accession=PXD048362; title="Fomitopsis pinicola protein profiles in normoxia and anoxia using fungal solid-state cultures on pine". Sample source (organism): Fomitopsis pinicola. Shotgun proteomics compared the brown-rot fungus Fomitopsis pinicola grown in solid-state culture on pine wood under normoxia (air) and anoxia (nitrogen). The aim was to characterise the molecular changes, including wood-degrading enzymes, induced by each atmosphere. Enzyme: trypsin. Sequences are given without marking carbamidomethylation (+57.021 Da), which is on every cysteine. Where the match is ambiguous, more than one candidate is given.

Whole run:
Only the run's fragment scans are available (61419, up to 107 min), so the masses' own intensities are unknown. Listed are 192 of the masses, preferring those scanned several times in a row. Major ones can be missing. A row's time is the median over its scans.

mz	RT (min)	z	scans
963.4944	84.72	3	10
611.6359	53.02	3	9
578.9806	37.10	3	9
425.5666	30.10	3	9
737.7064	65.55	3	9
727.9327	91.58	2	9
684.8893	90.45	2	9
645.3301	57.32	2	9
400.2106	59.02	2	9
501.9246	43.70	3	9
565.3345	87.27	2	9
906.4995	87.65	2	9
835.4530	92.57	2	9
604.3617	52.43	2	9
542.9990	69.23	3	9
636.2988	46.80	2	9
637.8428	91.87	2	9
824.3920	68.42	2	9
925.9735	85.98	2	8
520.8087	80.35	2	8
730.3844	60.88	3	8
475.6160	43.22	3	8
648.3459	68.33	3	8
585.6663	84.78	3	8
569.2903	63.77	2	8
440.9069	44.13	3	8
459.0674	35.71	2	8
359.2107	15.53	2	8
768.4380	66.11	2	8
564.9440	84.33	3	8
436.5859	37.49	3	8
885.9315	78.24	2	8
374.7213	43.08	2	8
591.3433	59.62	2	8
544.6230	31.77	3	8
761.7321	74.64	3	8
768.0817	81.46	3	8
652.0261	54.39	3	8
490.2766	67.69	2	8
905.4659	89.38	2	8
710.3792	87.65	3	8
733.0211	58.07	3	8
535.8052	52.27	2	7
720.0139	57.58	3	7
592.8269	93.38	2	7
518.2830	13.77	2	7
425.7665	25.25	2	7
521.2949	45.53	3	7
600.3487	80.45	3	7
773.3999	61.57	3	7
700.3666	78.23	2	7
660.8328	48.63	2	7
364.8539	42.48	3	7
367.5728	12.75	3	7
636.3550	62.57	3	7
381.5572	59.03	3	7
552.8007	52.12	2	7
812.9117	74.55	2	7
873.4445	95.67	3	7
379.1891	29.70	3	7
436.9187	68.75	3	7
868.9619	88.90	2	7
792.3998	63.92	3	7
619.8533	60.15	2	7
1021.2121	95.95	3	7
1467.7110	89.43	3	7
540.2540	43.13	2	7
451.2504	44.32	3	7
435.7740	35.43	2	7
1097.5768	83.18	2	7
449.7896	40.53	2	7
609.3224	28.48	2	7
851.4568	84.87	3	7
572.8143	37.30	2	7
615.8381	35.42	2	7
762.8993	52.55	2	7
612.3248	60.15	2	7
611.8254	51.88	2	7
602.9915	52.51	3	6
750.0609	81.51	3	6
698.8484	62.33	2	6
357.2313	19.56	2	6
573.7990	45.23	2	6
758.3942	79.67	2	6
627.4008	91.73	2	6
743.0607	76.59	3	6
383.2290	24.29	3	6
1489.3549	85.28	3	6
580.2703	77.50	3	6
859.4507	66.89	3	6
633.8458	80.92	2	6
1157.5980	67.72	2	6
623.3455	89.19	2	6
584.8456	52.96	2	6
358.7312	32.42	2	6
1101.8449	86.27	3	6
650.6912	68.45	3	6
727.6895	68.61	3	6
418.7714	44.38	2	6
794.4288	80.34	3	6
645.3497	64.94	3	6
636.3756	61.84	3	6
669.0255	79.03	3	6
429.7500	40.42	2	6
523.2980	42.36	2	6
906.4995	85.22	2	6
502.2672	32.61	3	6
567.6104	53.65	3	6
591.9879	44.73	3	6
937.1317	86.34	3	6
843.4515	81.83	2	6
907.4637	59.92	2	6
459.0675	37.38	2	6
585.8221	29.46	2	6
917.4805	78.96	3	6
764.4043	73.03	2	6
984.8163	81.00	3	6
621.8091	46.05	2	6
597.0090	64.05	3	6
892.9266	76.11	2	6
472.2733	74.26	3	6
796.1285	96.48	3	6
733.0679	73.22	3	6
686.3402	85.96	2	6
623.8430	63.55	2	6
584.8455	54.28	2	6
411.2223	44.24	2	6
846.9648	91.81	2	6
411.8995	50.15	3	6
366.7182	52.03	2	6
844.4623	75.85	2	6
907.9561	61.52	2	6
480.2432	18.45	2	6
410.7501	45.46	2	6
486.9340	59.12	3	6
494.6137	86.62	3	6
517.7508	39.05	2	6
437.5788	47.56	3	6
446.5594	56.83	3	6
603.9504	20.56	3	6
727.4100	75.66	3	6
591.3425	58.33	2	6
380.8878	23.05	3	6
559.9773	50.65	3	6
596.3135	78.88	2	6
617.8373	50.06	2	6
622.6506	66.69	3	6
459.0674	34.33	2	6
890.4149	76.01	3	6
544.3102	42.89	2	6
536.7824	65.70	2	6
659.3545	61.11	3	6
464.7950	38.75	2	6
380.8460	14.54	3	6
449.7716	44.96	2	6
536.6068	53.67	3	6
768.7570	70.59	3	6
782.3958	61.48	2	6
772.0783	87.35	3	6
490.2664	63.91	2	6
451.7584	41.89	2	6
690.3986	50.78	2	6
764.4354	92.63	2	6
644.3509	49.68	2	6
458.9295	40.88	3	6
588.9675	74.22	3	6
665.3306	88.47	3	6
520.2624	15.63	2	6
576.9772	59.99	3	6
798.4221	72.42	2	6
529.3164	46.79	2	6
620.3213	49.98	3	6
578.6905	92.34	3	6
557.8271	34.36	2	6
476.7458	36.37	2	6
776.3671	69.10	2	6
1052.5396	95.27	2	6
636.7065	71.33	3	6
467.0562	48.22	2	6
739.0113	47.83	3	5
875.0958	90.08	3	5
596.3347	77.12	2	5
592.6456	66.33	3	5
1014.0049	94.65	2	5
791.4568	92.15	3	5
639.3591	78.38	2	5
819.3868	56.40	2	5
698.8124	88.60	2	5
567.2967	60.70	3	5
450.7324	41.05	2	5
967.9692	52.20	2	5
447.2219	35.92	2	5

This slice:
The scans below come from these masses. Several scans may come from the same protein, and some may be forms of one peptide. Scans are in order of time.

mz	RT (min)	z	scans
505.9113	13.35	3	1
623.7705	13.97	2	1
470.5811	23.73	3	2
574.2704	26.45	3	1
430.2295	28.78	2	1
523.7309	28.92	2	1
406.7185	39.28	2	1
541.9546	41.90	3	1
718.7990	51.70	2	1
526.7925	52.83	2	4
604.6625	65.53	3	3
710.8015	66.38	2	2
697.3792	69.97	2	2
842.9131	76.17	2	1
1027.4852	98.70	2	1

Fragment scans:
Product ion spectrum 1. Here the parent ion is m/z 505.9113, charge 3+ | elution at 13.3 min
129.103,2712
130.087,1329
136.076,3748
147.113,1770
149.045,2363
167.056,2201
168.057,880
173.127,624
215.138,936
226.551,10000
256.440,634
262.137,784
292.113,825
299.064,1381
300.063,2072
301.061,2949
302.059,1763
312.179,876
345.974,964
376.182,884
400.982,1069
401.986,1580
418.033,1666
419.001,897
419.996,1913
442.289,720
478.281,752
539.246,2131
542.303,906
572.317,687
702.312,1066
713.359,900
Fragment annotation: y1 (147.11), y2 (262.14), y3 (376.18), y4 (539.25), y5 (702.31), b5 (542.30), b7 (713.36), y1-H2O (129.10), y1-NH3 (130.09), immonium Y (136.08)
Leading candidate: LRNASGNTYYNDK
ID confidence: confident, 99%
Protein: Multifunctional fusion protein (FOMPIDRAFT_1060130, S8E819, Fomitopsis schrenkii)

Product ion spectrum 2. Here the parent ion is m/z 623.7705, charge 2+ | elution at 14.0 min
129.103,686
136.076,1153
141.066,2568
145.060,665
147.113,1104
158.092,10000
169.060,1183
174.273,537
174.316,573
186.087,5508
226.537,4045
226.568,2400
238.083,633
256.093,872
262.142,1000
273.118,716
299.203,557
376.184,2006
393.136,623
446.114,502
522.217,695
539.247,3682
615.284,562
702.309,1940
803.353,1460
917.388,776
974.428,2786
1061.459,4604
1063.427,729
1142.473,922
Compared with scan 1, this peptide measures about 269.19 Da lighter. The peaks in common include that scan's y1, y2, y3, y4 and y5. Shifted by that mass: scan 1's b5 to 273.12 (b3 here).
Fragment annotation: y1 (147.11), y2 (262.14), y3 (376.18), y4 (539.25), y5 (702.31), y6 (803.35), y7 (917.39), y8 (974.43), y9 (1061.46), b2 (186.09), b3 (273.12), y1-H2O (129.10), y4-NH3 (522.22), b2-NH3 (169.06), b3-NH3 (256.09), a2 (158.09), internal SG (145.06), immonium Y (136.08)
Leading candidate: NASGNTYYNDK
ID confidence: confident, 99%
Protein: Multifunctional fusion protein (FOMPIDRAFT_1060130, S8E819, Fomitopsis schrenkii)

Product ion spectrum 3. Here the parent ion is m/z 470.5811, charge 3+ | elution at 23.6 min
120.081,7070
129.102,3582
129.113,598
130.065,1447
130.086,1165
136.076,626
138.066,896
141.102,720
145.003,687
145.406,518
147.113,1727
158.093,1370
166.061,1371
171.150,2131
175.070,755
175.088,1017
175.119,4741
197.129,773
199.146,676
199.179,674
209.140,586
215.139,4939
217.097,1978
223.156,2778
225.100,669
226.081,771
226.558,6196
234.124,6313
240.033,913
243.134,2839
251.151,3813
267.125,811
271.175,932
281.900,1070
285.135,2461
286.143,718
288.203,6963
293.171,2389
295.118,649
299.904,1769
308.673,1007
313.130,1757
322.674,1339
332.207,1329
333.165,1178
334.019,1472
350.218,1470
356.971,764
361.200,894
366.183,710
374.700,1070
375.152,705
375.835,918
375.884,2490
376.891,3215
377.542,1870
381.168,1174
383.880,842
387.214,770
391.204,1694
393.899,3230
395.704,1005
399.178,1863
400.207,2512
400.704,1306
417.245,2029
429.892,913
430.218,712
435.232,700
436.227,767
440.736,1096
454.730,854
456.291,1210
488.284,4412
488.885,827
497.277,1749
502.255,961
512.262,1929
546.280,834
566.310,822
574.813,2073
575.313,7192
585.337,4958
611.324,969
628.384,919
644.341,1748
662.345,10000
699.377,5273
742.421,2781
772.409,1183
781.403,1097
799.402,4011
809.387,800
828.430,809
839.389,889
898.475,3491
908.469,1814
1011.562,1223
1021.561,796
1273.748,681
Fragment annotation: y1 (175.12), y2 (288.20), y3 (417.25), y4 (488.28), y5 (575.31), y6 (662.35), y7 (799.40), y7²⁺ (400.21), y8 (898.48), y9 (1011.56), y10²⁺ (574.81), b3 (399.18), b4 (512.26), b6²⁺ (374.70), y1-NH3 (158.09), y2-NH3 (271.18), y6-H2O (644.34), y6-H2O²⁺ (322.67), y7-H2O (781.40), y7-H2O²⁺ (391.20), y8-H2O²⁺ (440.74), y9-H2O²⁺ (497.28), b3-H2O (381.17), b6-NH3²⁺ (366.18), a2 (234.12), internal SS (175.07), internal EI-CO (215.14), internal HL-CO (223.16), internal HS (225.10), internal EI (243.13), internal HL (251.15), internal FH (285.14), internal HLV (350.22), internal SSAE (375.15), immonium F (120.08), immonium R (129.11)
Leading candidate: NFHLVHSSAEIR
ID confidence: confident, 99%
Protein: Multifunctional fusion protein (FOMPIDRAFT_1060130, S8E819, Fomitopsis schrenkii)

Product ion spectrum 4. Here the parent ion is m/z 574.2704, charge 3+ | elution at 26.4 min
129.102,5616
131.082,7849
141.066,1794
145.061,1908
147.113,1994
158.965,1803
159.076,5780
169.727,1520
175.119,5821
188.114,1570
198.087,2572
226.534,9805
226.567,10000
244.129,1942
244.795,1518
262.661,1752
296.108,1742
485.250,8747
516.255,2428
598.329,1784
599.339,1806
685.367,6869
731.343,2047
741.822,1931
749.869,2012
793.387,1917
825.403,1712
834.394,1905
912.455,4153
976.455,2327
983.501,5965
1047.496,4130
Fragment annotation: y1 (175.12), y3 (485.25), y4 (598.33), y5 (685.37), y8 (976.46), y9 (1047.50), b2 (159.08), y8-CH4SO (912.46), b2-H2O (141.07), b3-H2O (198.09), a2 (131.08), internal SG (145.06), internal DK (244.13)
Leading candidate: ASGTNDKAGSM(ox)SIFYR
ID confidence: probable, 90%
Protein: Multifunctional fusion protein (FOMPIDRAFT_1060130, S8E819, Fomitopsis schrenkii)

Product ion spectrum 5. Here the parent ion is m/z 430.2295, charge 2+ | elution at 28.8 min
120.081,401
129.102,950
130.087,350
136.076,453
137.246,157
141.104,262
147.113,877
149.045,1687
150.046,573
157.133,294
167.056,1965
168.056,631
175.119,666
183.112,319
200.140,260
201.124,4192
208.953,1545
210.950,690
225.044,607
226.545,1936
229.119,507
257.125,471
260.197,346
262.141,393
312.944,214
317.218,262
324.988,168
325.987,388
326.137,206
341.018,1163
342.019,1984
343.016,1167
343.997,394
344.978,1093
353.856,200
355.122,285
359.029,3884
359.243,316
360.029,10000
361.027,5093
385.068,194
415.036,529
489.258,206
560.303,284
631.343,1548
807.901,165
Fragment annotation: y1 (147.11), y2 (262.14), y5 (560.30), y6 (631.34), b2 (229.12), y1-H2O (129.10), y1-NH3 (130.09), a2 (201.12)
Leading candidate: DIAANLDK
ID confidence: confident, 98%
Protein: Multifunctional fusion protein (FOMPIDRAFT_1060130, S8E819, Fomitopsis schrenkii)

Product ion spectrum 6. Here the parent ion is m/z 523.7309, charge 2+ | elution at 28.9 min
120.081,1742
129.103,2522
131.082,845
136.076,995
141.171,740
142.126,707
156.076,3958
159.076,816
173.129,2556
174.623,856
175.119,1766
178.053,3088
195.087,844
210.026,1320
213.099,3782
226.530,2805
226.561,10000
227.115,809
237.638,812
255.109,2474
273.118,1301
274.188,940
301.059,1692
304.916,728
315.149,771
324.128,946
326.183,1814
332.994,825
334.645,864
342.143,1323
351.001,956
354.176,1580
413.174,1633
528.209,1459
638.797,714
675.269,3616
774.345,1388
Fragment annotation: y1 (156.08), y2 (213.10), y3 (342.14), y4 (413.17), y5 (528.21), y6 (675.27), y7 (774.35), b4 (273.12), y2-H2O (195.09), y3-H2O (324.13), b4-H2O (255.11), b5-H2O (354.18), immonium F (120.08)
Leading candidate: GGGTVFDAEGH
ID confidence: confident, 99%
Protein: DUF500-domain-containing protein (DAEQUDRAFT_729284, A0A165NQL6, Daedalea quercina)

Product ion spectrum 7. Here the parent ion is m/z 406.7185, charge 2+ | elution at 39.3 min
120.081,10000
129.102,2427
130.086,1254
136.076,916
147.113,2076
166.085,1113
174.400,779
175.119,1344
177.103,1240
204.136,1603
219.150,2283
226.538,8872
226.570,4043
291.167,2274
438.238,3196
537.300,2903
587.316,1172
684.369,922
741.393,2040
Fragment annotation: y1 (147.11), y2 (204.14), y3 (291.17), y4 (438.24), y5 (537.30), y6 (684.37), y7 (741.39), y1-H2O (129.10), y1-NH3 (130.09), immonium F (120.08)
Leading candidate: AGFVFSGK
ID confidence: confident, 99%
Protein: DUF500-domain-containing protein (DAEQUDRAFT_729284, A0A165NQL6, Daedalea quercina)

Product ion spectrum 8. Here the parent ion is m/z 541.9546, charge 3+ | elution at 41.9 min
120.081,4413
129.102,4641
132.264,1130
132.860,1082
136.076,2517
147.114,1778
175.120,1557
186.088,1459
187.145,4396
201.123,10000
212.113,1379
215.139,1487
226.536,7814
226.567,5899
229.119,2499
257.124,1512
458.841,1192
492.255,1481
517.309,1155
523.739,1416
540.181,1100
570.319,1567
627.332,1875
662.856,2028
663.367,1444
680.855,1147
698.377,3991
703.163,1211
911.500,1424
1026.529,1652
Compared with scan 5, this peptide measures about 764.40 Da heavier. The peaks in common include scan 5's b2. Moved by the same mass: scan 5's y1 to 911.50 (y7 here), y2 to 1026.53 (y8 here).
Fragment annotation: y1 (175.12), y4 (492.26), y7 (911.50), y8 (1026.53), y9²⁺ (570.32), y10²⁺ (627.33), y11²⁺ (662.86), y12²⁺ (698.38), b2 (229.12), a2 (201.12), internal AN (186.09), internal AAN (257.12), immonium Y (136.08)
Leading candidate: DIAANLDKYKGYPR
ID confidence: confident, 99%
Protein: Multifunctional fusion protein (FOMPIDRAFT_1060130, S8E819, Fomitopsis schrenkii)

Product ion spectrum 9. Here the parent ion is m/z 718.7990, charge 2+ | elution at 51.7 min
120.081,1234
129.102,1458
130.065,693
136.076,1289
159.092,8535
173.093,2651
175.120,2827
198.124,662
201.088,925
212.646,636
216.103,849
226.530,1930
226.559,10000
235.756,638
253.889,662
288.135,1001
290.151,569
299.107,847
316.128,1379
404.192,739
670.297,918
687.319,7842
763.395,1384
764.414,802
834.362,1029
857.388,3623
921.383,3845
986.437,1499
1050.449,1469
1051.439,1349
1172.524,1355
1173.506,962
Fragment annotation: y1 (175.12), y2 (290.15), y3 (404.19), y5 (687.32), y6 (834.36), y7 (921.38), y8 (1050.45), b2 (201.09), y5-NH3 (670.30), y8-CH4SO (986.44), y9-CH4SO (1172.52), a2 (173.09), immonium W (159.09)
Leading candidate: AEWESM(ox)PWNDR
ID confidence: confident, 99%
Protein: Multifunctional fusion protein (FOMPIDRAFT_1060130, S8E819, Fomitopsis schrenkii)

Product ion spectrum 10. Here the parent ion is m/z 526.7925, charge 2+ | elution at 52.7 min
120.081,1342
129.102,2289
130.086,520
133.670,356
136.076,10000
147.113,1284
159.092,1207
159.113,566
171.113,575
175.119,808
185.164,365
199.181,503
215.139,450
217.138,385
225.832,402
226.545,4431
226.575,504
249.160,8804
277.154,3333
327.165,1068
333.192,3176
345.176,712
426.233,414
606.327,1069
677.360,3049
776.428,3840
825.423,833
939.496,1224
Fragment annotation: y1 (147.11), y2 (333.19), y5 (606.33), y6 (677.36), y7 (776.43), y8 (939.50), b2 (277.15), y1-H2O (129.10), y1-NH3 (130.09), a2 (249.16), internal VA (171.11), internal VASS (345.18), immonium Y (136.08), immonium W (159.09)
Leading candidate: LYVASSVWK
ID confidence: confident, 99%
Protein: Multifunctional fusion protein (FOMPIDRAFT_1060130, S8E819, Fomitopsis schrenkii)

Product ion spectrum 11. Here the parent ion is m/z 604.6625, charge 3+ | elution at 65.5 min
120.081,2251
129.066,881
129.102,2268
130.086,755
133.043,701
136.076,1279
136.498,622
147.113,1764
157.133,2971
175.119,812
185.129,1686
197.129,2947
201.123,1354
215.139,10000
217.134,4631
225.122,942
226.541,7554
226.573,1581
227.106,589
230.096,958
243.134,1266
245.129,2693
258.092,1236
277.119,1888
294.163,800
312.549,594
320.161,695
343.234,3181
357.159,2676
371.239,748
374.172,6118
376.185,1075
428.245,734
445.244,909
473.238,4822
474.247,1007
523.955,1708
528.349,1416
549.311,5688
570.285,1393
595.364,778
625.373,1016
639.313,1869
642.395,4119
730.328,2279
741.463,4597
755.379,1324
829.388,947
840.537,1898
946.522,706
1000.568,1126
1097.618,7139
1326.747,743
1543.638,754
Fragment annotation: y1 (147.11), y3 (343.23), y5 (528.35), y6 (642.40), y7 (741.46), y7²⁺ (371.24), y8 (840.54), y9 (1000.57), y10 (1097.62), y10²⁺ (549.31), y14³⁺ (523.96), b2 (243.13), y1-H2O (129.10), y1-NH3 (130.09), y6-NH3 (625.37), b2-H2O (225.12), a2 (215.14), internal VP (197.13), internal PF-CO (217.13), internal PC-CO (230.10), internal PF (245.13), internal PC (258.09), internal FE (277.12), internal VPC (357.16), internal PFE (374.17), internal FEV (376.19), internal PFEV (473.24), internal PFEVPC (730.33), immonium F (120.08), immonium C(cam) (133.04)
Leading candidate: ELPFEVPCVVNGKPVK
ID confidence: confident, 99%
Protein: Multifunctional fusion protein (FOMPIDRAFT_1060130, S8E819, Fomitopsis schrenkii)

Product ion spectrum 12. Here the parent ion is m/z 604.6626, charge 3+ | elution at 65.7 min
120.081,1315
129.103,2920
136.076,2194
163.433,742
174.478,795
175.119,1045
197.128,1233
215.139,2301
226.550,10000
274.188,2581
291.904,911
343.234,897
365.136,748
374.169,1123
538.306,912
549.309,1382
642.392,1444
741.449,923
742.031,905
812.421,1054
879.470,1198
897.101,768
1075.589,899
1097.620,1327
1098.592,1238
The same precursor as scan 11 and at about the same time. Shared peaks include that scan's y3, y6, y7, y10 and y10²⁺.
Fragment annotation: y3 (343.23), y6 (642.39), y7 (741.45), y10 (1097.62), y10²⁺ (549.31), b7 (812.42), y1-H2O (129.10), a2 (215.14), internal PFE (374.17), immonium F (120.08)
Leading candidate: ELPFEVPCVVNGKPVK
ID confidence: probable, 90%
Protein: Multifunctional fusion protein (FOMPIDRAFT_1060130, S8E819, Fomitopsis schrenkii)

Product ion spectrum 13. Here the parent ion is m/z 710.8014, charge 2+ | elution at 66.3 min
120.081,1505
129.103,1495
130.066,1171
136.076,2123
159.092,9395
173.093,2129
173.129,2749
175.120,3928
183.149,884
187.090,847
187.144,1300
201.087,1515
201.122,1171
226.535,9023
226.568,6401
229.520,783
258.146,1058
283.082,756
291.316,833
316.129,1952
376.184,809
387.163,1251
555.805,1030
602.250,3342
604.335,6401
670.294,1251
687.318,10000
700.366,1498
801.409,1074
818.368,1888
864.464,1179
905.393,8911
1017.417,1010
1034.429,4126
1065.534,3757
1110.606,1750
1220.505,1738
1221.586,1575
Compared with scan 9, the neutral mass is about 16.00 Da lighter. The peaks in common include scan 9's b2, y1 and y5. Shifted by that mass: that scan's y6 to 818.37, y7 to 905.39.
Fragment annotation: y1 (175.12), y5 (687.32), y6 (818.37), y7 (905.39), y8 (1034.43), y9 (1220.51), b2 (201.09), b3 (387.16), b8 (1017.42), y5-NH3 (670.29), y9-NH3²⁺ (602.25), a2 (173.09), internal EW (316.13), immonium W (159.09)
Leading candidate: AEWESMPWNDR
ID confidence: confident, 98%
Protein: Multifunctional fusion protein (FOMPIDRAFT_1060130, S8E819, Fomitopsis schrenkii)

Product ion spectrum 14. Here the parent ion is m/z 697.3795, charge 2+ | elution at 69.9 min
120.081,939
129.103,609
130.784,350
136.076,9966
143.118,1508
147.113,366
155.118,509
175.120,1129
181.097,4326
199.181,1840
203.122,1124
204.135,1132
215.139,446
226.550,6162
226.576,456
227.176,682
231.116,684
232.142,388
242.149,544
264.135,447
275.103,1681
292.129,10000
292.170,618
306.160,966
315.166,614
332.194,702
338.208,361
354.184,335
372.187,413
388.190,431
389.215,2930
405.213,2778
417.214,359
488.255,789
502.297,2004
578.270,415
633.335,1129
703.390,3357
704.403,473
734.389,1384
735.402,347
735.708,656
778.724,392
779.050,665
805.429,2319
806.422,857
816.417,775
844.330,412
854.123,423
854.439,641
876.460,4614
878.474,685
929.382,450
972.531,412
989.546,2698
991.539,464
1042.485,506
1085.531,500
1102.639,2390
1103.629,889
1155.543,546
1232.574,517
Fragment annotation: y1 (147.11), y2 (204.14), y3 (332.19), y4 (389.22), y5 (502.30), y6 (633.34), y7 (734.39), y8 (805.43), y9 (876.46), y10 (989.55), y11 (1102.64), b2 (292.13), b3 (405.21), y1-H2O (129.10), y3-NH3 (315.17), y4-NH3 (372.19), b2-NH3 (275.10), b3-NH3 (388.19), a2 (264.14), internal LI-CO (199.18), internal LI (227.18), internal QL (242.15), immonium Y (136.08)
Leading candidate: YQLIAATMLGQGK
ID confidence: confident, 99%
Protein: Multifunctional fusion protein (FOMPIDRAFT_1060130, S8E819, Fomitopsis schrenkii)

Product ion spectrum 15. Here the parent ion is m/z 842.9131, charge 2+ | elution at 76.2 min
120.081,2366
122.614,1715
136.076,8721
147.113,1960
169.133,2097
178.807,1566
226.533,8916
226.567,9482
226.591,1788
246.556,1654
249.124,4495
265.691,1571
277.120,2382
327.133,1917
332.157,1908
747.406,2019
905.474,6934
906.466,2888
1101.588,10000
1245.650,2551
Fragment annotation: y7 (747.41), y9 (905.47), y11 (1101.59), y13 (1245.65), b2 (277.12), a2 (249.12), immonium F (120.08), immonium Y (136.08)
Leading candidate: EFYGSPVSASDILSGR
ID confidence: probable, 90%
Protein: DUF500-domain-containing protein (DAEQUDRAFT_729284, A0A165NQL6, Daedalea quercina)

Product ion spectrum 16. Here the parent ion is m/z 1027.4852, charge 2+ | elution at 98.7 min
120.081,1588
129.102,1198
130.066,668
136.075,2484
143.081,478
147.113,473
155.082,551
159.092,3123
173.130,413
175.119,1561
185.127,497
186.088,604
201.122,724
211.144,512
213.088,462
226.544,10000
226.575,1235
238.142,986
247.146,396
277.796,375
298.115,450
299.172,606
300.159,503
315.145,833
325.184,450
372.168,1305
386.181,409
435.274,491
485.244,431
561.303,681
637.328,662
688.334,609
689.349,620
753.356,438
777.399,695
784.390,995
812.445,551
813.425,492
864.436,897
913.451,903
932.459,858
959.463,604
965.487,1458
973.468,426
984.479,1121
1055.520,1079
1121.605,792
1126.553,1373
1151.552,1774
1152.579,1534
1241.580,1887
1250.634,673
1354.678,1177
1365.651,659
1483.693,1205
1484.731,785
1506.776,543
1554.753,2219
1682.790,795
Fragment annotation: y1 (175.12), y3 (435.27), y5 (637.33), y6 (784.39), y7 (913.45), y8 (984.48), y9 (1055.52), y10 (1126.55), y11 (1241.58), y12 (1354.68), y13 (1483.69), y14 (1554.75), y15 (1682.79), b2 (186.09), b3 (372.17), internal IDA (300.16), internal AWQ (386.18), immonium F (120.08), immonium W (159.09)
Leading candidate: NAWQAEIDAAAEFSDFLR
ID confidence: confident, 99%
Protein: Multifunctional fusion protein (FOMPIDRAFT_1060130, S8E819, Fomitopsis schrenkii)

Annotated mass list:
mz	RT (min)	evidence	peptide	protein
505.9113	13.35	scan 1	LRNASGNTYYNDK	Multifunctional fusion protein (S8E819)
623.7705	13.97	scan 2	NASGNTYYNDK	Multifunctional fusion protein (S8E819)
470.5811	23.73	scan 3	NFHLVHSSAEIR	Multifunctional fusion protein (S8E819)
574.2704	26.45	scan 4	ASGTNDKAGSM(ox)SIFYR	Multifunctional fusion protein (S8E819)
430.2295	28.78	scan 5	DIAANLDK	Multifunctional fusion protein (S8E819)
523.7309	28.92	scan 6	GGGTVFDAEGH	DUF500-domain-containing protein (A0A165NQL6)
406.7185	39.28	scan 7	AGFVFSGK	DUF500-domain-containing protein (A0A165NQL6)
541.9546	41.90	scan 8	DIAANLDKYKGYPR	Multifunctional fusion protein (S8E819)
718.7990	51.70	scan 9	AEWESM(ox)PWNDR	Multifunctional fusion protein (S8E819)
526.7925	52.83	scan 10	LYVASSVWK	Multifunctional fusion protein (S8E819)
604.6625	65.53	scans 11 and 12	ELPFEVPCVVNGKPVK	Multifunctional fusion protein (S8E819)
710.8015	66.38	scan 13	AEWESMPWNDR	Multifunctional fusion protein (S8E819)
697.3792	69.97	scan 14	YQLIAATMLGQGK	Multifunctional fusion protein (S8E819)
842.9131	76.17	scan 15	EFYGSPVSASDILSGR	DUF500-domain-containing protein (A0A165NQL6)
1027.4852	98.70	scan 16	NAWQAEIDAAAEFSDFLR	Multifunctional fusion protein (S8E819)

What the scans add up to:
- Scans 1, 2, 3, 4, 5, 8, 9, 10, 11, 12, 13, 14 and 16: 11 peptides of Multifunctional fusion protein (FOMPIDRAFT_1060130, S8E819, Fomitopsis schrenkii). These scans cover residues 42-57, 97-107, 124-154, 281-294, 303-314, 338-346, 480-492 and 508-523 of its 547 residues.
- Scans 6, 7 and 15: 3 peptides of DUF500-domain-containing protein (DAEQUDRAFT_729284, A0A165NQL6, Daedalea quercina). These scans cover residues 89-96, 212-227 and 270-280 of its 280 residues.